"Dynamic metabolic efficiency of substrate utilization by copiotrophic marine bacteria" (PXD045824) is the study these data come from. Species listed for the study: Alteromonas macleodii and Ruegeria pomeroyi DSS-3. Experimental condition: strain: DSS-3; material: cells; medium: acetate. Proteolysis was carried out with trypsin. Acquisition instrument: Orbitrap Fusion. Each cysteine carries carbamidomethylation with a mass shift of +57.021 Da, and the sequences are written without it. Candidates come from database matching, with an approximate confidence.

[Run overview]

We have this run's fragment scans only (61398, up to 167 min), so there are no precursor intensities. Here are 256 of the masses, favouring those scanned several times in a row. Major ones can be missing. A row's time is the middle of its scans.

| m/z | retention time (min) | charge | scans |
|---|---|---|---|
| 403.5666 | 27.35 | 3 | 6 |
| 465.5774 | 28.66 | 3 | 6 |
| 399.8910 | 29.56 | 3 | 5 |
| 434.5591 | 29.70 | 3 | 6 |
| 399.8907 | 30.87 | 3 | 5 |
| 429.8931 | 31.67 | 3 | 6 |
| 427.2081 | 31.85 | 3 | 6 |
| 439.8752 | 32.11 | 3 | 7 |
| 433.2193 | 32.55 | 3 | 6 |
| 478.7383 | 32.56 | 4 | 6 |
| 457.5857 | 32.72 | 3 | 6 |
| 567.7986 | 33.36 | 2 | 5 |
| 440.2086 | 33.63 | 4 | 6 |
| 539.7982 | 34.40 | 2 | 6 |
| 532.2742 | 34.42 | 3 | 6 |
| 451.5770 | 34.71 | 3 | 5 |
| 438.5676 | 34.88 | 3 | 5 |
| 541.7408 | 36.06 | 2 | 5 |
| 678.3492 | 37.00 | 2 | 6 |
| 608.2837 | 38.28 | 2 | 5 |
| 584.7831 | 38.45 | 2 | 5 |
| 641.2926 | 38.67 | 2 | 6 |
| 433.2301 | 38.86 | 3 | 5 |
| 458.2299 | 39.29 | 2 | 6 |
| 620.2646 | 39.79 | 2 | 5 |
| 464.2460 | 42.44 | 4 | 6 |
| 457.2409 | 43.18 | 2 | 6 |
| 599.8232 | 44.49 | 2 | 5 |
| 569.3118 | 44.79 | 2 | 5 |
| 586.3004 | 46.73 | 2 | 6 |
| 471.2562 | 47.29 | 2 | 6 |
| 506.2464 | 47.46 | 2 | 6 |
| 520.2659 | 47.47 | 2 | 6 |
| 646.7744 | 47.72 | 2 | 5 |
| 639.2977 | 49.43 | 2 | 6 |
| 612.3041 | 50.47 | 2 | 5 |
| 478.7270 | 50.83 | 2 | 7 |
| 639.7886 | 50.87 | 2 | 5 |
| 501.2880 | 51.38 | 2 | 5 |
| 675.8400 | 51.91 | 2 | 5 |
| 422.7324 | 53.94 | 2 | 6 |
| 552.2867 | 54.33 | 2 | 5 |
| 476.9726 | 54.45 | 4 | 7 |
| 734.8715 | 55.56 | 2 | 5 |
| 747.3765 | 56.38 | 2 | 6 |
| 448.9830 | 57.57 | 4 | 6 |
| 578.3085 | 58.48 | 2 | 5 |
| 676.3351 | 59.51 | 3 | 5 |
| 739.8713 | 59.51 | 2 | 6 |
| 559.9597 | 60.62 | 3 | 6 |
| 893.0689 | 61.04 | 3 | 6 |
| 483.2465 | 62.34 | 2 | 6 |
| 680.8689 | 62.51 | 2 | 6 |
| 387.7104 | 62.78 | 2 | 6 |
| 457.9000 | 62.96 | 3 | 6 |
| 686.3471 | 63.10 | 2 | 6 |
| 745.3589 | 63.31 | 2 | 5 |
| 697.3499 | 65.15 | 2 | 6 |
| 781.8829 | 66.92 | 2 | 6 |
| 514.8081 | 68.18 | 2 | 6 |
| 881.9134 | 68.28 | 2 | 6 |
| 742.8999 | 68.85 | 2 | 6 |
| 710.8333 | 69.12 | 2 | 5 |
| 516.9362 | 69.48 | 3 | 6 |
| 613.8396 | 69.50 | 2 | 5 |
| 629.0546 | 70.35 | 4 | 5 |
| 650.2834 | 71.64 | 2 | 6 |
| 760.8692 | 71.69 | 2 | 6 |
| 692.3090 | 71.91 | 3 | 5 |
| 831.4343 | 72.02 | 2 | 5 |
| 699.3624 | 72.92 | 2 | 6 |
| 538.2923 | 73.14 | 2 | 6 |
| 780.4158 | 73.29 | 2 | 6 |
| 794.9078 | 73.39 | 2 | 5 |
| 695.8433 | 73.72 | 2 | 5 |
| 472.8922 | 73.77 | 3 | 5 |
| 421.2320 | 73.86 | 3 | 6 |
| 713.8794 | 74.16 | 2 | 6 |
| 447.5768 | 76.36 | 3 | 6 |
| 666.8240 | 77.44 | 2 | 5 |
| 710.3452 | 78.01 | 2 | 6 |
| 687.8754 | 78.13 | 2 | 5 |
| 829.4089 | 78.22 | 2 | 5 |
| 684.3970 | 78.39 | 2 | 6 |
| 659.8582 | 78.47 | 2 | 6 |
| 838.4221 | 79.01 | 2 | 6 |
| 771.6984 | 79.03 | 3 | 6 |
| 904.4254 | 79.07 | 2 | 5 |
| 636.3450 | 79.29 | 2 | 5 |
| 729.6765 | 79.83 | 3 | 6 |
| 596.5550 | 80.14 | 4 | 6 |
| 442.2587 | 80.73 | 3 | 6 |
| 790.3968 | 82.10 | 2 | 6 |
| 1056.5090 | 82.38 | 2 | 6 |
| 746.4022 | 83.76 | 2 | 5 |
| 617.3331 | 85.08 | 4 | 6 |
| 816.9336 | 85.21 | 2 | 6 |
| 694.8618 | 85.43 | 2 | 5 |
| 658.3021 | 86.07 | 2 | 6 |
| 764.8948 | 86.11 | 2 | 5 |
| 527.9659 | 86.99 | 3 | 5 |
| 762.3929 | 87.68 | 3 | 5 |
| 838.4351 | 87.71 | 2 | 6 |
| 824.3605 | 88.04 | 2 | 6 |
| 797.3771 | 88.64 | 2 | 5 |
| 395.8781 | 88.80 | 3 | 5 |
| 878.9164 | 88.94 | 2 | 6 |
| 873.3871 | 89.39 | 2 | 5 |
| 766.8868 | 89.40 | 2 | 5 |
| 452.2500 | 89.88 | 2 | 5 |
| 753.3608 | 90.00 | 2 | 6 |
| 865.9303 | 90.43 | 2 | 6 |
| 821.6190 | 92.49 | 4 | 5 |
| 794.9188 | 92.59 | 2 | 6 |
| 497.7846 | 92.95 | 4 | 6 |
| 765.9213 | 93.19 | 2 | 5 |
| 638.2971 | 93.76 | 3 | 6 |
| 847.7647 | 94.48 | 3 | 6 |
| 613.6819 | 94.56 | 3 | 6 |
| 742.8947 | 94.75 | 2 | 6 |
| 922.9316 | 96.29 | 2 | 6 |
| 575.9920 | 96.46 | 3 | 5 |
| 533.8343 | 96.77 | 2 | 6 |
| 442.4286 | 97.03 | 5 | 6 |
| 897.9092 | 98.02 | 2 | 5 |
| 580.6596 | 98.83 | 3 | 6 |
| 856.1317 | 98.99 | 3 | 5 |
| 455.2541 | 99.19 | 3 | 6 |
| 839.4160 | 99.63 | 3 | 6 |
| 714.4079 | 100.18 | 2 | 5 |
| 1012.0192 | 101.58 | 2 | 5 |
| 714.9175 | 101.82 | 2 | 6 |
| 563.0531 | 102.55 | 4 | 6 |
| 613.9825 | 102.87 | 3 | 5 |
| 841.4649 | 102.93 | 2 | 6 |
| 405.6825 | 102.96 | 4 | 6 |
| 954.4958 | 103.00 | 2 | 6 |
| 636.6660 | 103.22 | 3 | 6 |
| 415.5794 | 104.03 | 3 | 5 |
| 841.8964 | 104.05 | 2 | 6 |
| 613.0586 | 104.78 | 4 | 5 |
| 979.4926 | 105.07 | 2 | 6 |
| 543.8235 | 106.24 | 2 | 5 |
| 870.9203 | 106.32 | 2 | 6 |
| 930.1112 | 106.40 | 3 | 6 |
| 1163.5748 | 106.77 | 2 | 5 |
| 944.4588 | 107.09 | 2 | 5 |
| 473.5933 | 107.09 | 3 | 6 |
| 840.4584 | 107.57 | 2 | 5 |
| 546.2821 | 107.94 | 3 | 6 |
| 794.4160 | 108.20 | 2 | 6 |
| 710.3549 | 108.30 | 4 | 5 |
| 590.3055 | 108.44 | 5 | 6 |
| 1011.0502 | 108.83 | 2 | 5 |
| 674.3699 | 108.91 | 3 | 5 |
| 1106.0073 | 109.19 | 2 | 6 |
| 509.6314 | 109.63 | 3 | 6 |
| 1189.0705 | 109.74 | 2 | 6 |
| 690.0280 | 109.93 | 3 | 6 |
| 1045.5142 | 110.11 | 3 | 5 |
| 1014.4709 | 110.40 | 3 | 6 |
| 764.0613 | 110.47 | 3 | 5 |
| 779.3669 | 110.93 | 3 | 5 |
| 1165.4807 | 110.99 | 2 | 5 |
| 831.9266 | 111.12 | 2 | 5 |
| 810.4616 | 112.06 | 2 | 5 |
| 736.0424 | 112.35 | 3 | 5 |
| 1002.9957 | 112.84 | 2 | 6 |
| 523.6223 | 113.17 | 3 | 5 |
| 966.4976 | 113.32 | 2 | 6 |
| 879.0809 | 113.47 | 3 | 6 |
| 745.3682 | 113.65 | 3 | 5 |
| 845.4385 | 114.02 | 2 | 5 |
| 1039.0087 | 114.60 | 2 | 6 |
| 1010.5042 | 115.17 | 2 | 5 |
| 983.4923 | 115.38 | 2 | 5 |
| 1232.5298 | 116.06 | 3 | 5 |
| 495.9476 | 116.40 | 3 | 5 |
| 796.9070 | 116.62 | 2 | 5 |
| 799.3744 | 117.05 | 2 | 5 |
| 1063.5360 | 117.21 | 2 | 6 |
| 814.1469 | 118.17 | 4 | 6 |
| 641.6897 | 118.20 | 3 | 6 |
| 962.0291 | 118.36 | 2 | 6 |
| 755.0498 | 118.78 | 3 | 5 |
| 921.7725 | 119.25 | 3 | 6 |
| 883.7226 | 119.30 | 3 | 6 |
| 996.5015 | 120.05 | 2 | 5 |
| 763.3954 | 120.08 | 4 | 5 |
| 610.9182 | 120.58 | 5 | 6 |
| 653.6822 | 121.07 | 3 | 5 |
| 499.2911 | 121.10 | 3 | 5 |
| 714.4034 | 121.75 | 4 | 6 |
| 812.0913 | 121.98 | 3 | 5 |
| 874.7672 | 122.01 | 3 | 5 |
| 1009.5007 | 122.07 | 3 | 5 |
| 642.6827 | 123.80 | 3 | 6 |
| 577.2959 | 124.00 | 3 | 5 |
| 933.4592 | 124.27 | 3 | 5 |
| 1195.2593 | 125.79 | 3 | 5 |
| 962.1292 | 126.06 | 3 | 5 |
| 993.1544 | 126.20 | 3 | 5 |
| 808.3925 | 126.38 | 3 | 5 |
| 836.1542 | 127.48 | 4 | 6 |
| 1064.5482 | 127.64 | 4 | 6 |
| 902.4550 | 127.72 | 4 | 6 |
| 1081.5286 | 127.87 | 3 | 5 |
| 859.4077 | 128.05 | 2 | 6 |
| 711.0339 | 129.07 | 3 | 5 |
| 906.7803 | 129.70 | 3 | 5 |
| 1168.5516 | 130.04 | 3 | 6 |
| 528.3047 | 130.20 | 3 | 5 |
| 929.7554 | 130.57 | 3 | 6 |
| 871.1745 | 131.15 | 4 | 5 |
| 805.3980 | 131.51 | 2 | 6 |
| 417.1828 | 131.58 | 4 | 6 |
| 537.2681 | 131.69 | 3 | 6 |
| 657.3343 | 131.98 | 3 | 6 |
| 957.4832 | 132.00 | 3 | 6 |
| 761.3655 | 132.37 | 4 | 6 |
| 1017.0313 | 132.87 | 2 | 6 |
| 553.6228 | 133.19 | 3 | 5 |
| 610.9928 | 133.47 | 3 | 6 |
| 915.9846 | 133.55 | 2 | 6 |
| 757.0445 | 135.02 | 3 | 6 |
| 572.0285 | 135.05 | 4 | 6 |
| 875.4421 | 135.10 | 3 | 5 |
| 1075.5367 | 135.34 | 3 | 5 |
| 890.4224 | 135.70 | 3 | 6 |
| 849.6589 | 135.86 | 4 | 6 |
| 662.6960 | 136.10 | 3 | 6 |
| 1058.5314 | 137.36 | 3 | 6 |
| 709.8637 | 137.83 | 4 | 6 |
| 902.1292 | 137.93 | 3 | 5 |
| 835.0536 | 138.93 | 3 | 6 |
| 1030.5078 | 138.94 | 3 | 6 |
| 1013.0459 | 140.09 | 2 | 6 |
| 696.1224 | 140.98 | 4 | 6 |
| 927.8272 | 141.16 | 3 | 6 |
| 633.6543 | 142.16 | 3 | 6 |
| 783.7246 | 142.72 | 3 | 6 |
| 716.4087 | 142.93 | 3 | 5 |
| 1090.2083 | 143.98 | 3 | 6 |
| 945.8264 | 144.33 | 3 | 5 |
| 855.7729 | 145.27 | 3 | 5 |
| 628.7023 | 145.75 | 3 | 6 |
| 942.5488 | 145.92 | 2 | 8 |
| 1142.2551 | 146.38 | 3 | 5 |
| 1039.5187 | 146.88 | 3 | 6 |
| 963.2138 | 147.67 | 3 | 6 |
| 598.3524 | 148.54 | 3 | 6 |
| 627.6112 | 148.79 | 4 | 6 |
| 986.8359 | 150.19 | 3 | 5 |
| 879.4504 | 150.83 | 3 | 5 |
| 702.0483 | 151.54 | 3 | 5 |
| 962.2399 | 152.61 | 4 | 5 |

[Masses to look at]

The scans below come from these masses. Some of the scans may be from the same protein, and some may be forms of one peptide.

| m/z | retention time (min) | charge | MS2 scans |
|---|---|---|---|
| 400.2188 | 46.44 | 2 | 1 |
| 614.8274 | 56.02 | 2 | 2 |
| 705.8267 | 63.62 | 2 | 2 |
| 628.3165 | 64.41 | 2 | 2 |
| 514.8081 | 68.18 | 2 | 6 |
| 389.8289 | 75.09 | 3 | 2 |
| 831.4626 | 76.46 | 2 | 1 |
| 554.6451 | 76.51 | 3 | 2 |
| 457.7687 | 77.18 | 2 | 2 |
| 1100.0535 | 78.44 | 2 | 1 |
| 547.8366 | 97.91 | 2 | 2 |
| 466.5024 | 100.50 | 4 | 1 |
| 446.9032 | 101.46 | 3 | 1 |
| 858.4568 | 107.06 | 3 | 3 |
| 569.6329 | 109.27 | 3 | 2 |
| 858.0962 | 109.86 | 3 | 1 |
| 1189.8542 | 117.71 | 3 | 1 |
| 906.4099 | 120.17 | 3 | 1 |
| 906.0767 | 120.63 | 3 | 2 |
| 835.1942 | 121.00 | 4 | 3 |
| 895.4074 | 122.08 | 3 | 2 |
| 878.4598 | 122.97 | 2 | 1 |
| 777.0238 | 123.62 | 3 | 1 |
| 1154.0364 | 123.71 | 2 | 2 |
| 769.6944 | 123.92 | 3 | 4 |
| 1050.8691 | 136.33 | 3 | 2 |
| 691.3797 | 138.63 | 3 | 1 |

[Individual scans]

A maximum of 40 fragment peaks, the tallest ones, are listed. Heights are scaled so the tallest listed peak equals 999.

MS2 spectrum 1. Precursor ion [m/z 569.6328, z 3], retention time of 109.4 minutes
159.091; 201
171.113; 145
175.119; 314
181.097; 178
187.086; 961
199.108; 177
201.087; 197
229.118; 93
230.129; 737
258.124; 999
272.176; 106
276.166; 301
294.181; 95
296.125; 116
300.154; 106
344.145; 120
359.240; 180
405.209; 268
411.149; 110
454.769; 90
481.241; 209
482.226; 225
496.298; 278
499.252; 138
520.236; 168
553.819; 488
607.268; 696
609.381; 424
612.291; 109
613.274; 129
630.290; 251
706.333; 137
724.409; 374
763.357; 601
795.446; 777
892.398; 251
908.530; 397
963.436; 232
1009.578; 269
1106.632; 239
Best hit: AWIDDPTLADLHALR (confidence 99%)
Protein: DUF1330 domain-containing protein (SPO3302, Q5LNB0)
Peak assignments: {"175.119": "y1", "359.240": "y3", "496.298": "y4", "609.381": "y5", "724.409": "y6", "795.446": "y7", "908.530": "y8", "454.769": "y8²⁺", "1009.578": "y9", "1106.632": "y10", "553.819": "y10²⁺", "258.124": "b2", "230.129": "a2", "171.113": "int(PT-CO)", "181.097": "int(PT-H2O)", "199.108": "int(PT)", "229.118": "int(ID)", "300.154": "int(LAD)", "344.145": "int(IDD)", "159.091": "Imm-W"}
Likely interfering peptide: QALADMIAEGVSDETR (3+, m/z 569.27): y2 276.166, y3 405.209, b5 499.252, y4 520.236, y5 607.268, b6 630.290, y6 706.333, y7 763.357, y8 892.398, y9 963.436

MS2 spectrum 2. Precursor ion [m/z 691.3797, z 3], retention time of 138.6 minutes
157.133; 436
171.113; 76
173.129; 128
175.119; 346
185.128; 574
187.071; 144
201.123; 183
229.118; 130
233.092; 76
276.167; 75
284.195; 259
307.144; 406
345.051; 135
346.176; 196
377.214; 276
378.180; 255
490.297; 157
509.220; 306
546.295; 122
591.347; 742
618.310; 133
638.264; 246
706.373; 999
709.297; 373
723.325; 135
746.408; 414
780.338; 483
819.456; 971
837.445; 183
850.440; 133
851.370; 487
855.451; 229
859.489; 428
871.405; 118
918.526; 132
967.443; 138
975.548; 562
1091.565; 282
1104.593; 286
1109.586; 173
Best hit: ALVAAQETALEGVIDTLTTR (confidence 99%)
Protein: 3-deoxy-D-manno-octulosonic acid transferase (kdtA, Q5LPP8)
Peak assignments: {"175.119": "y1", "276.167": "y2", "377.214": "y3", "490.297": "y4", "591.347": "y5", "706.373": "y6", "819.456": "y7", "918.526": "y8", "975.548": "y9", "1104.593": "y10", "185.128": "b2", "284.195": "b3", "855.451": "b9", "850.440": "y16-H2O²⁺", "837.445": "b9-H2O", "157.133": "a2", "171.113": "int(VA)", "187.071": "int(EG)", "201.123": "int(ID-CO)", "229.118": "int(ID)"}
Likely interfering peptide: KIEDFILYSIAAAEMACK (3+, m/z 691.68): y2 307.144, y3 378.180, y4 509.220, y5 638.264, y6 709.297, b6 746.408, y7 780.338, y8 851.370, b7 859.489, b9 1109.586

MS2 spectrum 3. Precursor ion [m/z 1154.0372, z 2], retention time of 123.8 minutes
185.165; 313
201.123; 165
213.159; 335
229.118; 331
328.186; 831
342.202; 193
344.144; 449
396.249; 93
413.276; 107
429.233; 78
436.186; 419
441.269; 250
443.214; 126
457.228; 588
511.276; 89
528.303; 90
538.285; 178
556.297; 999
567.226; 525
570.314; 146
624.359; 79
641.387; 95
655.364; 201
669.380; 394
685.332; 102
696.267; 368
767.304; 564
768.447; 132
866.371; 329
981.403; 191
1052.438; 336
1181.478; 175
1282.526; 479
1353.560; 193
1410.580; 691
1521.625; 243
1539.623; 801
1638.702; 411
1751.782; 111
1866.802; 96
Best hit: VIDLDLVEGATEADVAEMCEK (confidence 99%)
Protein: Phosphoribosylformylglycinamidine synthase subunit PurS (purS, Q5LS80)
Peak assignments: {"436.186": "y3", "567.226": "y4", "696.267": "y5", "767.304": "y6", "866.371": "y7", "981.403": "y8", "1052.438": "y9", "1181.478": "y10", "1282.526": "y11", "1353.560": "y12", "1410.580": "y13", "1539.623": "y14", "1638.702": "y15", "1751.782": "y16", "1866.802": "y17", "213.159": "b2", "328.186": "b3", "441.269": "b4", "556.297": "b5", "669.380": "b6", "768.447": "b7", "1521.625": "y14-H2O", "538.285": "b5-H2O", "185.165": "a2", "413.276": "a4", "528.303": "a5", "641.387": "a6", "201.123": "int(ID-CO)", "229.118": "int(ID)", "342.202": "int(IDL)", "344.144": "int(DLD)", "457.228": "int(IDLD)"}

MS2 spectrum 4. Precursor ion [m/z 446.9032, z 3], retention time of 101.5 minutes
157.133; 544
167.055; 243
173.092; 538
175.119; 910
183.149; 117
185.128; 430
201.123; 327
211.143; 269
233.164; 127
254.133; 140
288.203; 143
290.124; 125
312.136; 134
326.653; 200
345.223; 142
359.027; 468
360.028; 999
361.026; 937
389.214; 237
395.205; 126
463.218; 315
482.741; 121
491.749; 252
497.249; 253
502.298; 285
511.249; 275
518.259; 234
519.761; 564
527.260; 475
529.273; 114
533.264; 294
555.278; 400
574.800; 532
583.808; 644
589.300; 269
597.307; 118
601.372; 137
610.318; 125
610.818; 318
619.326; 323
Best hit: TVTVNSGGTFSLR (confidence 25%) / PGTGRRNAAPGER (confidence 20%)
More than one peptide fits the precursor and some of the fragments.
Protein: Cell envelope biogenesis protein OmpA (AVL55_17105, A0A126Q397, Alteromonas macleodii), if the peptide is right
Peak assignments for the leading candidate: {"175.119": "y1", "288.203": "y2", "619.326": "y12²⁺", "201.123": "b2", "610.318": "y12-H2O²⁺", "610.818": "y12-NH3²⁺"}

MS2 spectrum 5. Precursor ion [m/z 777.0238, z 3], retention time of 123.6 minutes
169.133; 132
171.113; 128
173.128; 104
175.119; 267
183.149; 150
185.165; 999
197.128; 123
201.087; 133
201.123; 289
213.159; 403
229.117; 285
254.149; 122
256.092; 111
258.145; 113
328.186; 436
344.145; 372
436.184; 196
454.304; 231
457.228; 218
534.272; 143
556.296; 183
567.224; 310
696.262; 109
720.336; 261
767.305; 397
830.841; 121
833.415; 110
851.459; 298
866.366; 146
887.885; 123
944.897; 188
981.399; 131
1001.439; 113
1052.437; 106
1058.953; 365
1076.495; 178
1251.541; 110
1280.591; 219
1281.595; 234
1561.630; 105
Compared with scan 3, the neutral mass is about 21.99 Da heavier. The peaks in common include scan 3's b5, y3, y4, y5, y6, y7, y8 and y9.
Best hit: VIDLDLVEGATEADVAEMCEK plus a sodium ion in place of a proton (+21.982 Da), site not determined (confidence 90%)
Protein: Phosphoribosylformylglycinamidine synthase subunit PurS (purS, Q5LS80)
Peak assignments: {"436.184": "y3", "567.224": "y4", "696.262": "y5", "767.305": "y6", "866.366": "y7", "981.399": "y8", "1052.437": "y9", "830.841": "y15²⁺", "944.897": "y17²⁺", "1001.439": "y18²⁺", "1058.953": "y19²⁺", "213.159": "b2", "328.186": "b3", "556.296": "b5", "258.145": "y2-H2O", "185.165": "a2", "171.113": "int(VA)", "201.087": "int(AE)", "201.123": "int(ID-CO)", "229.117": "int(ID)", "344.145": "int(DLD)", "457.228": "int(IDLD)"}

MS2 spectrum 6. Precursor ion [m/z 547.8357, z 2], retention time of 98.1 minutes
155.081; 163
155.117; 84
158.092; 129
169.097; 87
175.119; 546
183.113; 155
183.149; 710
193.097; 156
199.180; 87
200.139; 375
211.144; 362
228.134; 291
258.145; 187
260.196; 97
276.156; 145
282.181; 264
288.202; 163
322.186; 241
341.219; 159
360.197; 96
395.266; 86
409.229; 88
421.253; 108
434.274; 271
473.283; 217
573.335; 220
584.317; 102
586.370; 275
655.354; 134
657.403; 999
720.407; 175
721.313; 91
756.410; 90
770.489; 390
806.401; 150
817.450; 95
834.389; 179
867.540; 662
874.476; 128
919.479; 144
Best hit: AGVPLALLNAR (confidence 99%)
Protein: 3-deoxy-D-manno-octulosonic acid transferase (kdtA, Q5LPP8)
Peak assignments: {"175.119": "y1", "360.197": "y3", "473.283": "y4", "586.370": "y5", "657.403": "y6", "770.489": "y7", "867.540": "y8", "434.274": "y8²⁺", "228.134": "b3", "158.092": "y1-NH3", "200.139": "a3", "183.149": "int(PL-CO)", "211.144": "int(PL)", "282.181": "int(PLA)", "341.219": "int(LLN)", "395.266": "int(PLAL)"}

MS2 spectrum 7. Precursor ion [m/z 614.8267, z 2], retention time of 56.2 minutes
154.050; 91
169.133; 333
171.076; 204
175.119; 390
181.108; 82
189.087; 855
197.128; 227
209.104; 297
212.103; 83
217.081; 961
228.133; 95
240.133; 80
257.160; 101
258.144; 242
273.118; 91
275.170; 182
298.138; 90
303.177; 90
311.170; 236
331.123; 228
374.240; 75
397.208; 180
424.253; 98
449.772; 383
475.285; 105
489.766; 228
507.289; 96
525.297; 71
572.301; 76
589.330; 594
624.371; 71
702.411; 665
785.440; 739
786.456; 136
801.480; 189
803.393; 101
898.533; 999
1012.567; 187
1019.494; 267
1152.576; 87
Best hit: SENPVINTVQK (confidence 99%)
Protein: TPR domain protein (SPO3093, Q5LNW0)
Peak assignments: {"275.170": "y2", "374.240": "y3", "475.285": "y4", "589.330": "y5", "702.411": "y6", "801.480": "y7", "898.533": "y8", "449.772": "y8²⁺", "1012.567": "y9", "217.081": "b2", "331.123": "b3", "257.160": "y2-H2O", "258.144": "y2-NH3", "572.301": "y5-NH3", "189.087": "a2", "169.133": "int(PV-CO)", "197.128": "int(PV)", "212.103": "int(NP)", "228.133": "int(IN)", "311.170": "int(NPV)", "424.253": "int(NPVI)", "624.371": "int(PVINTV)"}

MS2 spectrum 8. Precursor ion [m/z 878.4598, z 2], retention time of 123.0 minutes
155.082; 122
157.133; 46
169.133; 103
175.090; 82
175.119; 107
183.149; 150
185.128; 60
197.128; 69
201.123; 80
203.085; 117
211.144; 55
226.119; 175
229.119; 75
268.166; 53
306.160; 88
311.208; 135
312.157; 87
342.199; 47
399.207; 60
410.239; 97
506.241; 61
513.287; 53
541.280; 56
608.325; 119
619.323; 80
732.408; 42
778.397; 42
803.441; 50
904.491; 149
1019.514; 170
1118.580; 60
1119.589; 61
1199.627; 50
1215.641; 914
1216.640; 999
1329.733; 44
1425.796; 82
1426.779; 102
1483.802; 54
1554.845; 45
Best hit: AMAGPLPVDTALLAEMR (confidence 99%)
Protein: 3-deoxy-D-manno-octulosonic acid transferase (kdtA, Q5LPP8)
Peak assignments: {"175.119": "y1", "306.160": "y2", "506.241": "y4", "619.323": "y5", "732.408": "y6", "803.441": "y7", "904.491": "y8", "1019.514": "y9", "1118.580": "y10", "1215.641": "y11", "608.325": "y11²⁺", "203.085": "b2", "541.280": "b6", "1119.589": "b12-H2O", "175.090": "a2", "513.287": "a6", "155.082": "int(GP)", "157.133": "int(AL-CO)", "169.133": "int(PV-CO)", "183.149": "int(PL-CO)", "185.128": "int(AL)", "197.128": "int(PV)", "211.144": "int(PL)", "226.119": "int(AGP)", "268.166": "int(GPL)", "312.157": "int(PVD)", "1216.640": "y11 iso1"}

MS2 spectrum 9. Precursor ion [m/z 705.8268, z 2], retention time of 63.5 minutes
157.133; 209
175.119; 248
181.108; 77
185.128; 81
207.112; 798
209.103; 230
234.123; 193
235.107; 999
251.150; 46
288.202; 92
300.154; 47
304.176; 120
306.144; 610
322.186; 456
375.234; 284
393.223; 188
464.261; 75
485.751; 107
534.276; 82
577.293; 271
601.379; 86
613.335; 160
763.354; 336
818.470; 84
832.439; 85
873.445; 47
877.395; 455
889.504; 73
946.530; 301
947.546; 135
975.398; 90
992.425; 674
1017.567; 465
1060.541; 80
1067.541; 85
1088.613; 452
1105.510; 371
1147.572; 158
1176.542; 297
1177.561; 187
Best hit: AYALDNGESDSIR (confidence 99%)
Protein: TPR domain protein (SPO3093, Q5LNW0)
Peak assignments: {"175.119": "y1", "288.202": "y2", "375.234": "y3", "577.293": "y5", "763.354": "y7", "877.395": "y8", "992.425": "y9", "1105.510": "y10", "1176.542": "y11", "235.107": "b2", "306.144": "b3", "975.398": "y9-NH3", "207.112": "a2", "300.154": "int(ALD)"}
Likely interfering peptide: ALHAAGASVVLSGTR (2+, m/z 705.39): b2 185.128, b3 322.186, b4 393.223, b5 464.261, y8 818.470, y9 889.504, y10 946.530, y11 1017.567

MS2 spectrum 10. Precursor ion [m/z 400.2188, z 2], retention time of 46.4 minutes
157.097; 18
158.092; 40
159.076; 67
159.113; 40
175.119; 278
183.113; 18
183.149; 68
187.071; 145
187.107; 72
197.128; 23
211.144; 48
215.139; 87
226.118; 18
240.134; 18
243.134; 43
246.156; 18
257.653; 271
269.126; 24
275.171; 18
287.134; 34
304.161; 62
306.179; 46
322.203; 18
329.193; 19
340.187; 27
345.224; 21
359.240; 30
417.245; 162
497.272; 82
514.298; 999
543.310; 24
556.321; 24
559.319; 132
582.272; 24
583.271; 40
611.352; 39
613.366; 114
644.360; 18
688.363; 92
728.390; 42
Best hit: ADVPLER (confidence 99%)
Protein: 3-deoxy-D-manno-octulosonic acid transferase (kdtA, Q5LPP8)
Peak assignments: {"175.119": "y1", "304.161": "y2", "417.245": "y3", "514.298": "y4", "257.653": "y4²⁺", "613.366": "y5", "728.390": "y6", "187.071": "b2", "158.092": "y1-NH3", "287.134": "y2-NH3", "497.272": "y4-NH3", "159.076": "a2", "183.149": "int(PL-CO)", "197.128": "int(VP)", "211.144": "int(PL)", "215.139": "int(LE-CO)", "243.134": "int(LE)", "340.187": "int(PLE)"}

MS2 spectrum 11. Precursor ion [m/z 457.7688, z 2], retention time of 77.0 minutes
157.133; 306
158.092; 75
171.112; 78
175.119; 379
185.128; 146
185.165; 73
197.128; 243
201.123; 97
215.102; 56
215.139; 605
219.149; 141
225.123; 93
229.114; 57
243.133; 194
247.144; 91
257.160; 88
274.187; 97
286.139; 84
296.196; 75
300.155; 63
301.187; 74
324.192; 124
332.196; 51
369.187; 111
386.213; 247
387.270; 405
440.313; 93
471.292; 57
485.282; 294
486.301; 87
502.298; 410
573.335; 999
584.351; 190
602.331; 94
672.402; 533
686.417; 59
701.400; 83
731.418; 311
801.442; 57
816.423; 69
Best hit: ELVADIVR (confidence 99%)
Protein: Uncharacterized protein (SPO1241, Q5LU18)
Peak assignments: {"175.119": "y1", "274.187": "y2", "387.270": "y3", "502.298": "y4", "573.335": "y5", "672.402": "y6", "243.133": "b2", "158.092": "y1-NH3", "257.160": "y2-NH3", "225.123": "b2-H2O", "324.192": "b3-H2O", "215.139": "a2", "171.112": "int(VA)", "286.139": "int(VAD)", "300.155": "int(ADI)"}

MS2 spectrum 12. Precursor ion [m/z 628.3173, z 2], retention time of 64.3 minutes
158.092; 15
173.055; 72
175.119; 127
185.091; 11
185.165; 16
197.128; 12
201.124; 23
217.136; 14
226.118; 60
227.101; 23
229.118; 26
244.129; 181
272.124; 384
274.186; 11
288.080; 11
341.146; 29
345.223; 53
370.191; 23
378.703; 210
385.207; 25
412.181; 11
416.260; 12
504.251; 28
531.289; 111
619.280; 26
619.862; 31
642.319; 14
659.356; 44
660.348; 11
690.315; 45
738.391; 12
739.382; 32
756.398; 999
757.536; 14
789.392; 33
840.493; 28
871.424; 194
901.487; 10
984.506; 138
Best hit: N(+0.98)GVLDPQGEAVR (confidence 98%)
Protein: Phosphoribosylformylglycinamidine synthase subunit PurS (purS, Q5LS80)
Peak assignments: {"175.119": "y1", "274.186": "y2", "345.223": "y3", "531.289": "y5", "756.398": "y7", "378.703": "y7²⁺", "871.424": "y8", "984.506": "y9", "173.055": "b2", "272.124": "b3", "385.207": "b4", "158.092": "y1-NH3", "642.319": "y6-NH3", "738.391": "y7-H2O", "370.191": "y7-NH3²⁺", "244.129": "a3", "201.124": "int(LD-CO)", "226.118": "int(PQ)", "229.118": "int(LD)", "341.146": "int(DPQ)", "412.181": "int(PQGE)"}

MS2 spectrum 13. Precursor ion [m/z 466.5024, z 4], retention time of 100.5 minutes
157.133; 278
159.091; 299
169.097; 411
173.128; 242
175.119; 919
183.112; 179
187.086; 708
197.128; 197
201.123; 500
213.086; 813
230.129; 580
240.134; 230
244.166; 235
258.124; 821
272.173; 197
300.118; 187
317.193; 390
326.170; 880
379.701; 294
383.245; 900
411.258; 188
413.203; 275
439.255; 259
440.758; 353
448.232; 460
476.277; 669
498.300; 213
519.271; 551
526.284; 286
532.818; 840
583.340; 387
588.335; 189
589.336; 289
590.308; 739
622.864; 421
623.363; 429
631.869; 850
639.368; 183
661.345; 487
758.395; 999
Relative to scan 1, the neutral mass is about 156.10 Da heavier. The peaks in common include scan 1's b2 and y1. Shifted by that mass, divided by the ion's charge: scan 1's y8²⁺ to 532.818 (y9²⁺ here), y10²⁺ to 631.869 (y11²⁺ here).
Best hit: AWIDDPTLADLHALRR (confidence 99%)
Protein: DUF1330 domain-containing protein (SPO3302, Q5LNB0)
Peak assignments: {"175.119": "y1", "383.245": "y6²⁺", "440.758": "y7²⁺", "476.277": "y8²⁺", "532.818": "y9²⁺", "583.340": "y10²⁺", "631.869": "y11²⁺", "258.124": "b2", "622.864": "y11-H2O²⁺", "230.129": "a2", "213.086": "int(DP)", "159.091": "Imm-W", "623.363": "y11-H2O²⁺ iso1"}
Likely interfering peptide: LSPDLIPAAAMAAR (3+, m/z 466.26): b2 201.123, y3 317.193, b4 413.203, y4 448.232, y5 519.271, b5 526.284, y6 590.308, b6 639.368, y7 661.345, y8 758.395

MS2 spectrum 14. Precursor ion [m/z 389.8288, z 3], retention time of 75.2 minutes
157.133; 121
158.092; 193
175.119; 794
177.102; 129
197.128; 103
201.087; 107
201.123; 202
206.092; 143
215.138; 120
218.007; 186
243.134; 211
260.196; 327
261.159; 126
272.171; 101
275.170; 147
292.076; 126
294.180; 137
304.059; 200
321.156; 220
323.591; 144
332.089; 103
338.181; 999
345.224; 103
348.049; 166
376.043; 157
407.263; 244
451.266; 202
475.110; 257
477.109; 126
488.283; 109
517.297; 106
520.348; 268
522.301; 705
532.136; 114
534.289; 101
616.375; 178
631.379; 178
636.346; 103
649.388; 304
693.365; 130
Best hit: no confident match

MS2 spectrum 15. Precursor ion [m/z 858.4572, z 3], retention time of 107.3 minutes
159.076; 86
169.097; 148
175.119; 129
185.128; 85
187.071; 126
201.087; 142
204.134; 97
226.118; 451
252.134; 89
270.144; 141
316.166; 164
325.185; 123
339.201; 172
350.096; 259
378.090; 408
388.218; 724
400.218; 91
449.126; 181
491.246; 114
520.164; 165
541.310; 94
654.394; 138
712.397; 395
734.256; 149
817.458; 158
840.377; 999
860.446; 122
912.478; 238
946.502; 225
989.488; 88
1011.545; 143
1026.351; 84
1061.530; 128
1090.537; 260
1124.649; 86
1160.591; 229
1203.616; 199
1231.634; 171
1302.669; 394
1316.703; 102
Best hit: AEAPATPAFLSPAPQLVAEPQVPSGK (confidence 90%)
Protein: Lipoprotein (SPO1770, Q5LSJ8)
Peak assignments: {"204.134": "y2", "388.218": "y4", "712.397": "y7", "912.478": "y9", "1011.545": "y10", "201.087": "b2", "252.134": "int(PAT-H2O)", "270.144": "int(PAT)", "316.166": "int(PAF)", "325.185": "int(PQV)", "339.201": "int(PQL)"}

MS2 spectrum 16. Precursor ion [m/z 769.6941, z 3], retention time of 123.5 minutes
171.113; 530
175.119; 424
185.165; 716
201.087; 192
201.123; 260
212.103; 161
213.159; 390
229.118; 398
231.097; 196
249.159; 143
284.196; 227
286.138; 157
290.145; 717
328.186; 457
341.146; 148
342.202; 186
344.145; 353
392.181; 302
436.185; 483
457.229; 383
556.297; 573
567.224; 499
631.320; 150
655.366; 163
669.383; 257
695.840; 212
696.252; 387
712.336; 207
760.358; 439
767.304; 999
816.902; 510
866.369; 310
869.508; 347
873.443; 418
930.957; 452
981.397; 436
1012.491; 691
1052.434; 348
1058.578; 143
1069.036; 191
Same neutral mass as scan 3, at another charge and at about the same time. Recurring here: that scan's b5, b6, y3, y4, y6, y7, y8 and y9.
Best hit: VIDLDLVEGATEADVAEMCEK (confidence 99%)
Protein: Phosphoribosylformylglycinamidine synthase subunit PurS (purS, Q5LS80)
Peak assignments: {"436.185": "y3", "567.224": "y4", "767.304": "y6", "866.369": "y7", "981.397": "y8", "1052.434": "y9", "213.159": "b2", "328.186": "b3", "556.297": "b5", "669.383": "b6", "185.165": "a2", "286.138": "int(VEG)", "342.202": "int(IDL)", "344.145": "int(DLD)", "457.229": "int(IDLD)"}

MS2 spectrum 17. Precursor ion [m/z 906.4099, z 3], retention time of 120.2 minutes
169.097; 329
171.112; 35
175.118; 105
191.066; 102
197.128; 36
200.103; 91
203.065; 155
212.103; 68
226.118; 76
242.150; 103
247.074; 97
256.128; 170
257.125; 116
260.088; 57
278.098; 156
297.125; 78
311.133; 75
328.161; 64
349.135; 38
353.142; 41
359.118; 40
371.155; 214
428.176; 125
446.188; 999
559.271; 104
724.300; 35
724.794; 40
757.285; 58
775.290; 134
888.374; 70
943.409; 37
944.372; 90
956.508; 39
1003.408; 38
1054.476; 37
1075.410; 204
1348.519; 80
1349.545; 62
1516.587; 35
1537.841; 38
Best hit: MDAN(+0.98)GDAVLDSEEVAAAQEAGLLPASDG (confidence 80%)
Protein: EF-hand domain-containing protein (KBY27_12970, A0A9Q3ZP59), if the peptide is right
Peak assignments: {"191.066": "y2", "278.098": "y3", "349.135": "y4", "446.188": "y5", "559.271": "y6", "247.074": "b2", "775.290": "b8", "888.374": "b9", "1003.408": "b10", "1348.519": "b13", "260.088": "y3-H2O", "428.176": "y5-H2O", "757.285": "b8-H2O", "169.097": "int(PA)", "171.112": "int(AV)", "200.103": "int(AQ)", "203.065": "int(DS)", "242.150": "int(VAA)", "256.128": "int(PAS)", "359.118": "int(DAN(+0.98)G)", "371.155": "int(PASD)"}

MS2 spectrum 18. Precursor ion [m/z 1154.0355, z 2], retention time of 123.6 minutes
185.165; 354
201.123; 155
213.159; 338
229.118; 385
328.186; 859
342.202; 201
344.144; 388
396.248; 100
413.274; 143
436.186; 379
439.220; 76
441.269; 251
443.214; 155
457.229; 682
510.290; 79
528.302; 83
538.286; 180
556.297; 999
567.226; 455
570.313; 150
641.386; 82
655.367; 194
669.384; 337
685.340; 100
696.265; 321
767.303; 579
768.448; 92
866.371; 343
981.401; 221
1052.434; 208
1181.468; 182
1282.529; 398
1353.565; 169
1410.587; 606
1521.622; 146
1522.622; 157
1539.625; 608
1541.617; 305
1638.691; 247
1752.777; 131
The same precursor as scan 3 and at about the same time. Shared peaks include that scan's y8, y9, y10, y11, y12, y13, y14 and y15.
Best hit: VIDLDLVEGATEADVAEMCEK (confidence 99%)
Protein: Phosphoribosylformylglycinamidine synthase subunit PurS (purS, Q5LS80)
Peak assignments: {"436.186": "y3", "567.226": "y4", "696.265": "y5", "767.303": "y6", "866.371": "y7", "981.401": "y8", "1052.434": "y9", "1181.468": "y10", "1282.529": "y11", "1353.565": "y12", "1410.587": "y13", "1539.625": "y14", "1638.691": "y15", "213.159": "b2", "328.186": "b3", "441.269": "b4", "556.297": "b5", "669.384": "b6", "768.448": "b7", "1521.622": "y14-H2O", "538.286": "b5-H2O", "185.165": "a2", "413.274": "a4", "528.302": "a5", "641.386": "a6", "201.123": "int(ID-CO)", "229.118": "int(ID)", "342.202": "int(IDL)", "344.144": "int(DLD)", "457.229": "int(IDLD)", "1522.622": "y14-H2O iso1"}

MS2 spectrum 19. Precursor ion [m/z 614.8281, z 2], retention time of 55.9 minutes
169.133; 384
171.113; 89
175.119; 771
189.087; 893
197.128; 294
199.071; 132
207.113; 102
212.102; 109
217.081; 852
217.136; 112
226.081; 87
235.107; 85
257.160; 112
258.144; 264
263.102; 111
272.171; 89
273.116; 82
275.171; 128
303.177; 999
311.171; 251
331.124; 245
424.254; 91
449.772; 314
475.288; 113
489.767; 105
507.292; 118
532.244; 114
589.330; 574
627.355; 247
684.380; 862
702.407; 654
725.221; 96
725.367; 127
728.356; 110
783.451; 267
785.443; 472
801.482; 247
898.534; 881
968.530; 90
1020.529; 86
The same precursor as scan 7 and at about the same time. Shared peaks include that scan's b3, y2, y4, y5, y6, y7, y8 and y8²⁺.
Best hit: SENPVINTVQK (confidence 99%)
Protein: TPR domain protein (SPO3093, Q5LNW0)
Peak assignments: {"275.171": "y2", "475.288": "y4", "589.330": "y5", "702.407": "y6", "801.482": "y7", "898.534": "y8", "449.772": "y8²⁺", "217.081": "b2", "331.124": "b3", "257.160": "y2-H2O", "258.144": "y2-NH3", "199.071": "b2-H2O", "189.087": "a2", "169.133": "int(PV-CO)", "197.128": "int(PV)", "212.102": "int(NP)", "311.171": "int(NPV)", "424.254": "int(NPVI)"}

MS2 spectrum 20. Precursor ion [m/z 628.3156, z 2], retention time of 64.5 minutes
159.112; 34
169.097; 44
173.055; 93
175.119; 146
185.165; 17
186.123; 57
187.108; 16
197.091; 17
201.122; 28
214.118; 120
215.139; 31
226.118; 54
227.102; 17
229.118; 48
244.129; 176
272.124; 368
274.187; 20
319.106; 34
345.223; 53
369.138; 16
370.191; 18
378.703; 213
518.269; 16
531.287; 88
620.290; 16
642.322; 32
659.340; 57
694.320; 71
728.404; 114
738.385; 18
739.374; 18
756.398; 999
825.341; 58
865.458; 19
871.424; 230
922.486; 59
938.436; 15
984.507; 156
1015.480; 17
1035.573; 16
Same precursor as scan 12 and at about the same time. The peaks in common include scan 12's y1, y2, y3, y5, y7, y7²⁺, y8 and y9.
Best hit: N(+0.98)GVLDPQGEAVR (confidence 98%)
Protein: Phosphoribosylformylglycinamidine synthase subunit PurS (purS, Q5LS80)
Peak assignments: {"175.119": "y1", "274.187": "y2", "345.223": "y3", "531.287": "y5", "659.340": "y6", "756.398": "y7", "378.703": "y7²⁺", "871.424": "y8", "984.507": "y9", "173.055": "b2", "272.124": "b3", "642.322": "y6-NH3", "738.385": "y7-H2O", "739.374": "y7-NH3", "370.191": "y7-NH3²⁺", "244.129": "a3", "201.122": "int(LD-CO)", "226.118": "int(PQ)", "229.118": "int(LD)"}

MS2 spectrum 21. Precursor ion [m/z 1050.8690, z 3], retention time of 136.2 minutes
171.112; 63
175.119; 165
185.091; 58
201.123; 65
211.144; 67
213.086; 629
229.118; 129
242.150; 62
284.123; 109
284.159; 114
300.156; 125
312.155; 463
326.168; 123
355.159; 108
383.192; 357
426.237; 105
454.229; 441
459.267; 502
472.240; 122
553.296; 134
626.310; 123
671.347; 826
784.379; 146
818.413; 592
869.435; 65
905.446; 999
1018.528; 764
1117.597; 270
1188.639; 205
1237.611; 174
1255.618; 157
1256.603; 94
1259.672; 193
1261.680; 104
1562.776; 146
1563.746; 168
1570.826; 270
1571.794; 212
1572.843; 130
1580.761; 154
Best hit: VEAATPAASALDGTPDIPDVAAVLSFPDAAAAR (confidence 90%)
Protein: DUF1330 domain-containing protein (SPO3302, Q5LNB0)
Peak assignments: {"175.119": "y1", "459.267": "y5", "671.347": "y7", "818.413": "y8", "905.446": "y9", "1018.528": "y10", "1117.597": "y11", "1188.639": "y12", "1259.672": "y13", "1570.826": "y16", "229.118": "b2", "300.156": "b3", "472.240": "b5", "869.435": "b10", "1255.618": "b14", "454.229": "b5-H2O", "1237.611": "b14-H2O", "1562.776": "b17-H2O", "201.123": "a2", "171.112": "int(VA)", "185.091": "int(PD-CO)", "211.144": "int(IP)", "213.086": "int(PD)", "242.150": "int(VAA)", "284.123": "int(PDA)", "312.155": "int(PDV)", "326.168": "int(PDI)", "355.159": "int(PDAA)", "383.192": "int(PDVA)", "553.296": "int(PDVAAV)"}

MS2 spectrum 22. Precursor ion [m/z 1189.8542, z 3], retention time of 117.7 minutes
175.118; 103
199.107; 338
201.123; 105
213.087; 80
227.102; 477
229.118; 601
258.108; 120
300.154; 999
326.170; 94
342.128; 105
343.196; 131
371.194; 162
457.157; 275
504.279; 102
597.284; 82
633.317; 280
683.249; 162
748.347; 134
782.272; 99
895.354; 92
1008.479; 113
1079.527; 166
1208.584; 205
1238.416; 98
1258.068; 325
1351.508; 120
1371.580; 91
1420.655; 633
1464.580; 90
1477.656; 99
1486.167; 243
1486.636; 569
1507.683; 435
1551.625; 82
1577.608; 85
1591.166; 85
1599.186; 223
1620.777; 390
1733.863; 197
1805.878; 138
Best hit: LDAAPEPDEDPMDDDHAILSPDEAFLDEESLR (confidence 99%)
Protein: Uncharacterized protein (SPO1241, Q5LU18)
Peak assignments: {"175.118": "y1", "504.279": "y4", "633.317": "y5", "748.347": "y6", "1008.479": "y8", "1079.527": "y9", "1208.584": "y10", "1420.655": "y12", "1507.683": "y13", "1620.777": "y14", "1733.863": "y15", "1258.068": "y22²⁺", "1599.186": "y28²⁺", "229.118": "b2", "300.154": "b3", "371.194": "b4", "597.284": "b6", "1371.580": "y24-NH3²⁺", "201.123": "a2", "343.196": "a4", "199.107": "int(PE-CO)", "213.087": "int(PD)", "227.102": "int(PE)", "258.108": "int(DAA)", "342.128": "int(EPD)", "457.157": "int(PDED)", "683.249": "int(PEPDED)"}

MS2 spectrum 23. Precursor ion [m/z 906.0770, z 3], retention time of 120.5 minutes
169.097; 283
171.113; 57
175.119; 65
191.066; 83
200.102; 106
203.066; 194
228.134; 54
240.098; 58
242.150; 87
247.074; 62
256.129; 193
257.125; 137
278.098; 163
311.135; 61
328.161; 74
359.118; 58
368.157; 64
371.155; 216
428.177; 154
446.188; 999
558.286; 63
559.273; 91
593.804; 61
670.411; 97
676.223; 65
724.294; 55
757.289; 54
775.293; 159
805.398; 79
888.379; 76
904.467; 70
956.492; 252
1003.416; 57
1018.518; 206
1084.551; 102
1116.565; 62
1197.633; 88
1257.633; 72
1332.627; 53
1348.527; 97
Best hit: MDANGDAVLDSEEVAAAQEAGLLPASDG (confidence 60%)
Protein: EF-hand domain-containing protein (KBY27_12970, A0A9Q3ZP59), if the peptide is right
Peak assignments: {"191.066": "y2", "278.098": "y3", "446.188": "y5", "559.273": "y6", "247.074": "b2", "428.177": "y5-H2O", "242.150": "int(VAA)", "256.129": "int(PAS)", "371.155": "int(PASD)"}

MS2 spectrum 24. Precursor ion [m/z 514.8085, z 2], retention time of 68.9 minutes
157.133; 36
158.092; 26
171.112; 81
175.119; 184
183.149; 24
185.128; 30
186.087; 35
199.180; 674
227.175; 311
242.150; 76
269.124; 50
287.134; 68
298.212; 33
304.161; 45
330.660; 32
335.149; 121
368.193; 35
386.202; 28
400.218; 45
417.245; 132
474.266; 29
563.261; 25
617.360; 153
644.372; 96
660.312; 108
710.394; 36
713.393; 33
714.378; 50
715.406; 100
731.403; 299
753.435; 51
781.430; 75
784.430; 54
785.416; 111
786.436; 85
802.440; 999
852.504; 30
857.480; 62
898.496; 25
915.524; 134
Best hit: LLANTVIER (confidence 99%)
Protein: Phosphoribosylformylglycinamidine synthase subunit PurS (purS, Q5LS80)
Peak assignments: {"175.119": "y1", "304.161": "y2", "417.245": "y3", "617.360": "y5", "731.403": "y6", "802.440": "y7", "915.524": "y8", "227.175": "b2", "298.212": "b3", "158.092": "y1-NH3", "287.134": "y2-NH3", "400.218": "y3-NH3", "713.393": "y6-H2O", "714.378": "y6-NH3", "784.430": "y7-H2O", "785.416": "y7-NH3", "898.496": "y8-NH3", "199.180": "a2", "157.133": "int(LA-CO)", "185.128": "int(LA)", "186.087": "int(AN)", "386.202": "int(ANTV)"}

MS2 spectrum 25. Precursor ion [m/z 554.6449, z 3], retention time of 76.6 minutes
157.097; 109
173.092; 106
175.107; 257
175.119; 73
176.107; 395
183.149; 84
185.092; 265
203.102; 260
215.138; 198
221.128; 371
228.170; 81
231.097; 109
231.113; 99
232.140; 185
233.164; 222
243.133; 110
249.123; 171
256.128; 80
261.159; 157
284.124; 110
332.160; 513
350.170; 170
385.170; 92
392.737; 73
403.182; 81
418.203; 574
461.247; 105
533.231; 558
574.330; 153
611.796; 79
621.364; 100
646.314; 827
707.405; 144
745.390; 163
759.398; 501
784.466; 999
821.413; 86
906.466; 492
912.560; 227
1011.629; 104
Best hit: FTTATEVKPILNATR (confidence 99%)
Protein: Lipoprotein (SPO1770, Q5LSJ8)
Peak assignments: {"175.119": "y1", "461.247": "y4", "574.330": "y5", "784.466": "y7", "392.737": "y7²⁺", "912.560": "y8", "1011.629": "y9", "621.364": "y11²⁺", "707.405": "y13²⁺", "249.123": "b2", "350.170": "b3", "231.113": "b2-H2O", "332.160": "b3-H2O", "221.128": "a2", "403.182": "int(TATE)"}

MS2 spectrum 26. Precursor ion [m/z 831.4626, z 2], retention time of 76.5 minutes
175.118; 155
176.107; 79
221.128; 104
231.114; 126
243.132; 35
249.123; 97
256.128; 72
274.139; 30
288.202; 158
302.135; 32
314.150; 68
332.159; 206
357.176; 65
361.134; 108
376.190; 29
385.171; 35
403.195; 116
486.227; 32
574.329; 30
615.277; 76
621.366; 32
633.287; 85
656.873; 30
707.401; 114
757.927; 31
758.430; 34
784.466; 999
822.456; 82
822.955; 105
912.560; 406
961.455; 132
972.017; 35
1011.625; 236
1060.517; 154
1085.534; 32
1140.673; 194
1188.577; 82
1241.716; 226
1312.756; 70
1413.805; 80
The same neutral mass as scan 25, in a different charge state and at about the same time. Shared peaks include that scan's b2, y1, y5, y7, y8, y9, y11²⁺ and y13²⁺.
Best hit: FTTATEVKPILNATR (confidence 99%)
Protein: Lipoprotein (SPO1770, Q5LSJ8)
Peak assignments: {"175.118": "y1", "574.329": "y5", "784.466": "y7", "912.560": "y8", "1011.625": "y9", "1140.673": "y10", "1241.716": "y11", "621.366": "y11²⁺", "1312.756": "y12", "1413.805": "y13", "707.401": "y13²⁺", "757.927": "y14²⁺", "249.123": "b2", "231.114": "b2-H2O", "332.159": "b3-H2O", "403.195": "b4-H2O", "633.287": "b6-H2O", "221.128": "a2", "822.456": "precursor-H2O²⁺", "822.955": "precursor-NH3²⁺", "256.128": "int(TTA-H2O)", "274.139": "int(TTA)", "302.135": "int(ATE)", "758.430": "y14²⁺ iso1"}

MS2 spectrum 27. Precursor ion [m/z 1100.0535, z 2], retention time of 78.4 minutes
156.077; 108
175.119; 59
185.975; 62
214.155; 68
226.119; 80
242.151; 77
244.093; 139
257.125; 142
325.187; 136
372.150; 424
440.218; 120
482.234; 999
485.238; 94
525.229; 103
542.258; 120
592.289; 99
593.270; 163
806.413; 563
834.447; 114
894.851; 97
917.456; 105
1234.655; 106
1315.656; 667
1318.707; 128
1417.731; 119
Best hit: no peptide assigned

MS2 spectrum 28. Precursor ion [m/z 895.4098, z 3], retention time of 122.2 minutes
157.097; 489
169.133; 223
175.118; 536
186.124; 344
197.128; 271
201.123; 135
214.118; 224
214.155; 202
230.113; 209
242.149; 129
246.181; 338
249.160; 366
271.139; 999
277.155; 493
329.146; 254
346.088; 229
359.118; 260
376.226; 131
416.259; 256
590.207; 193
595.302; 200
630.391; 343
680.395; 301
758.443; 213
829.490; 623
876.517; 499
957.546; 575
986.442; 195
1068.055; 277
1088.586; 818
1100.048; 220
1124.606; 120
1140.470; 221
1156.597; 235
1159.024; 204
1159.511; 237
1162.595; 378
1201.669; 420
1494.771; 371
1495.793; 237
Best hit: not identified

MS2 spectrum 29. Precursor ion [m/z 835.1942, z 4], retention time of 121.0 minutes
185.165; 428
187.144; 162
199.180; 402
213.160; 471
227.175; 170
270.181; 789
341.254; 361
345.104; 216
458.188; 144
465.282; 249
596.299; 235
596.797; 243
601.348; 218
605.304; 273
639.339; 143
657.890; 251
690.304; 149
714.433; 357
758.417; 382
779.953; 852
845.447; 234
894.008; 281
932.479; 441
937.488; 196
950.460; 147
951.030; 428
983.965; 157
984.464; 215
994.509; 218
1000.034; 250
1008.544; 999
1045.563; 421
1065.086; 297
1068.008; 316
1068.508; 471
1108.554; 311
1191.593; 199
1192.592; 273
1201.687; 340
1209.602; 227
Best hit: unassigned

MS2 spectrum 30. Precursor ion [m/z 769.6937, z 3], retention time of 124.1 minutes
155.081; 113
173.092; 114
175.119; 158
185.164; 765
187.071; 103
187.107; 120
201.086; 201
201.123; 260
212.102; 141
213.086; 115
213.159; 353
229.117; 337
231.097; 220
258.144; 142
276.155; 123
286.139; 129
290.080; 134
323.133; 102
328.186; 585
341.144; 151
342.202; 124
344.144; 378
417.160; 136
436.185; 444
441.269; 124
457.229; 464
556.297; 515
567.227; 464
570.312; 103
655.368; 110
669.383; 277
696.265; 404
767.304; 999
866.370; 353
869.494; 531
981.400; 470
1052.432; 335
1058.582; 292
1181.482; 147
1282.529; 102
Same neutral mass as scan 3, at another charge and at about the same time. The peaks in common include scan 3's y4, y5, y6, y7, y8, y9, y10 and y11.
Best hit: VIDLDLVEGATEADVAEMCEK (confidence 99%)
Protein: Phosphoribosylformylglycinamidine synthase subunit PurS (purS, Q5LS80)
Peak assignments: {"276.155": "y2", "436.185": "y3", "567.227": "y4", "696.265": "y5", "767.304": "y6", "866.370": "y7", "981.400": "y8", "1052.432": "y9", "1181.482": "y10", "1282.529": "y11", "213.159": "b2", "328.186": "b3", "441.269": "b4", "556.297": "b5", "669.383": "b6", "258.144": "y2-H2O", "185.164": "a2", "155.081": "int(AT-H2O)", "173.092": "int(AT)", "187.071": "int(EG)", "201.086": "int(EA)", "201.123": "int(ID-CO)", "213.086": "int(TE-H2O)", "229.117": "int(ID)", "231.097": "int(TE)", "286.139": "int(VEG)", "290.080": "int(CE)", "342.202": "int(IDL)", "344.144": "int(DLD)", "417.160": "int(TEAD)", "457.229": "int(IDLD)"}

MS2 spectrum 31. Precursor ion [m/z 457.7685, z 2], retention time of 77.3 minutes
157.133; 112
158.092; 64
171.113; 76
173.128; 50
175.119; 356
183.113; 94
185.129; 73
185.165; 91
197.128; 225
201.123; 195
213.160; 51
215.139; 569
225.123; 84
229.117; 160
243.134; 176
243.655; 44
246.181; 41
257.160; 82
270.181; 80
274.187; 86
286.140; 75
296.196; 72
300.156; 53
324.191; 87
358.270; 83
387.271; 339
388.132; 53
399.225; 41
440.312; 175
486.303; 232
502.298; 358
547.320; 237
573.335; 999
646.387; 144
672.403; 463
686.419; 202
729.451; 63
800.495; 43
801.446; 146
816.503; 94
The same precursor as scan 11 and at about the same time. Recurring here: scan 11's b2, y1, y2, y3, y4, y5 and y6.
Best hit: ELVADIVR (confidence 99%)
Protein: Uncharacterized protein (SPO1241, Q5LU18)
Peak assignments: {"175.119": "y1", "274.187": "y2", "387.271": "y3", "502.298": "y4", "573.335": "y5", "672.403": "y6", "243.134": "b2", "158.092": "y1-NH3", "257.160": "y2-NH3", "225.123": "b2-H2O", "324.191": "b3-H2O", "215.139": "a2", "171.113": "int(VA)", "185.165": "int(LV-CO)", "201.123": "int(DI-CO)", "213.160": "int(LV)", "229.117": "int(DI)", "286.140": "int(VAD)", "300.156": "int(ADI)", "399.225": "int(LVAD)"}

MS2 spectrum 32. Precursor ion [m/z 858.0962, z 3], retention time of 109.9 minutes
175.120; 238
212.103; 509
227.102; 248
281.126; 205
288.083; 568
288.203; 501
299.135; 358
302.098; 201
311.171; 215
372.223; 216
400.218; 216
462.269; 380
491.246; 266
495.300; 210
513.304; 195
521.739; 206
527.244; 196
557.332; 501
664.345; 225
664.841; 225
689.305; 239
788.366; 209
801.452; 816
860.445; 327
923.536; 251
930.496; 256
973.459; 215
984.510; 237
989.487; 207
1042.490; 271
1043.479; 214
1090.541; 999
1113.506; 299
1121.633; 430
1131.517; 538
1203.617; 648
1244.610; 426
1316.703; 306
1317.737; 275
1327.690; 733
Best hit: FQEHFVNASAIPNSVEPFPELAK with an M+1 precursor (confidence 90%)
Protein: Iron-sulfur cluster-binding protein (SPO2041, Q5LRT3)
Peak assignments: {"557.332": "y5", "801.452": "y7", "930.496": "y8", "1327.690": "y12", "664.345": "y12²⁺", "689.305": "b5", "788.366": "b6", "973.459": "b8", "1131.517": "b10", "1244.610": "b11", "1203.617": "y22-H2O²⁺", "1042.490": "b9-H2O", "521.739": "b9-H2O²⁺", "1113.506": "b10-H2O", "212.103": "int(PN)", "227.102": "int(EP)", "281.126": "int(PNS-H2O)", "299.135": "int(PNS)", "527.244": "int(PNSVE)", "664.841": "y12²⁺ iso1"}

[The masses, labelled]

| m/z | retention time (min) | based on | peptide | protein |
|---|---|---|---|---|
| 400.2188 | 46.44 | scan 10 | ADVPLER | kdtA |
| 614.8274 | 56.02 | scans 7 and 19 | SENPVINTVQK | TPR domain protein (Q5LNW0) |
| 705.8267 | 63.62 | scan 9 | AYALDNGESDSIR | TPR domain protein (Q5LNW0) |
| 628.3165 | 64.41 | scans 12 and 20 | N(+0.98)GVLDPQGEAVR | purS |
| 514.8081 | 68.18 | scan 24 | LLANTVIER | purS |
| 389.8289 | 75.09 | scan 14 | unassigned | - |
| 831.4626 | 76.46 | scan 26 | FTTATEVKPILNATR | Lipoprotein (Q5LSJ8) |
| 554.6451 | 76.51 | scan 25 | FTTATEVKPILNATR | Lipoprotein (Q5LSJ8) |
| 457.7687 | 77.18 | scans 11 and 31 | ELVADIVR | Uncharacterized protein (Q5LU18) |
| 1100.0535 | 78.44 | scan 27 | unassigned | - |
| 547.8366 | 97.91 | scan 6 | AGVPLALLNAR | kdtA |
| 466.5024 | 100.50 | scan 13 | AWIDDPTLADLHALRR | DUF1330 domain-containing protein (Q5LNB0) |
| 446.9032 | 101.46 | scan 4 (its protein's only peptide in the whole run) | TVTVNSGGTFSLR (only a guess) | Cell envelope biogenesis protein OmpA (A0A126Q397), if the peptide is right (rests on one peptide) |
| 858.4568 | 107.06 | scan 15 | AEAPATPAFLSPAPQLVAEPQVPSGK | Lipoprotein (Q5LSJ8) |
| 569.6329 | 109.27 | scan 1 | AWIDDPTLADLHALR | DUF1330 domain-containing protein (Q5LNB0) |
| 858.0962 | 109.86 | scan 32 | FQEHFVNASAIPNSVEPFPELAK with an M+1 precursor | Iron-sulfur cluster-binding protein (Q5LRT3) |
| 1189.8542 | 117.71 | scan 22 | LDAAPEPDEDPMDDDHAILSPDEAFLDEESLR | Uncharacterized protein (Q5LU18) |
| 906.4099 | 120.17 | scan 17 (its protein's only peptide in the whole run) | MDAN(+0.98)GDAVLDSEEVAAAQEAGLLPASDG (uncertain) | EF-hand domain-containing protein (A0A9Q3ZP59), if the peptide is right (rests on one peptide) |
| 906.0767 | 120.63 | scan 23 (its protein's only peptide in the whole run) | MDANGDAVLDSEEVAAAQEAGLLPASDG (uncertain) | EF-hand domain-containing protein (A0A9Q3ZP59), if the peptide is right (rests on one peptide) |
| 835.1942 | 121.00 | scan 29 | unassigned | - |
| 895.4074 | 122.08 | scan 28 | unassigned | - |
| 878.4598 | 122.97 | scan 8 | AMAGPLPVDTALLAEMR | kdtA |
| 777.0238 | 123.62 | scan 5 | VIDLDLVEGATEADVAEMCEK with a sodium ion in place of a proton (+21.982 Da); the site is not settled | purS |
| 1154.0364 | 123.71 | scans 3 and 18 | VIDLDLVEGATEADVAEMCEK | purS |
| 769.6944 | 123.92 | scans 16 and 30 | VIDLDLVEGATEADVAEMCEK | purS |
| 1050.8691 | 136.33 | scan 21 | VEAATPAASALDGTPDIPDVAAVLSFPDAAAAR | DUF1330 domain-containing protein (Q5LNB0) |
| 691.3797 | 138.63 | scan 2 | ALVAAQETALEGVIDTLTTR | kdtA |

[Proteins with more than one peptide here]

- Scans 1, 13 and 21: 3 peptides of DUF1330 domain-containing protein (SPO3302, Q5LNB0). These scans cover residues 63-111 of its 122 residues.
- Scans 2, 6, 8 and 10: 4 peptides of 3-deoxy-D-manno-octulosonic acid transferase (kdtA, Q5LPP8). These scans cover residues 37-43, 154-164, 219-235 and 409-428 of its 432 residues.
- Scans 3, 5, 12, 16, 18, 20, 24 and 30: 3 peptides of Phosphoribosylformylglycinamidine synthase subunit PurS (purS, Q5LS80). These scans cover residues 11-22 and 41-70 of its 76 residues.
- Scans 7, 9 and 19: 2 peptides of TPR domain protein (SPO3093, Q5LNW0). These scans cover residues 145-157 and 167-177 of its 196 residues.
- Scans 11, 22 and 31: 2 peptides of Uncharacterized protein (SPO1241, Q5LU18). These scans cover residues 237-276 of its 309 residues.
- Scans 15, 25 and 26: 2 peptides of Lipoprotein (SPO1770, Q5LSJ8). These scans cover residues 56-96 of its 196 residues.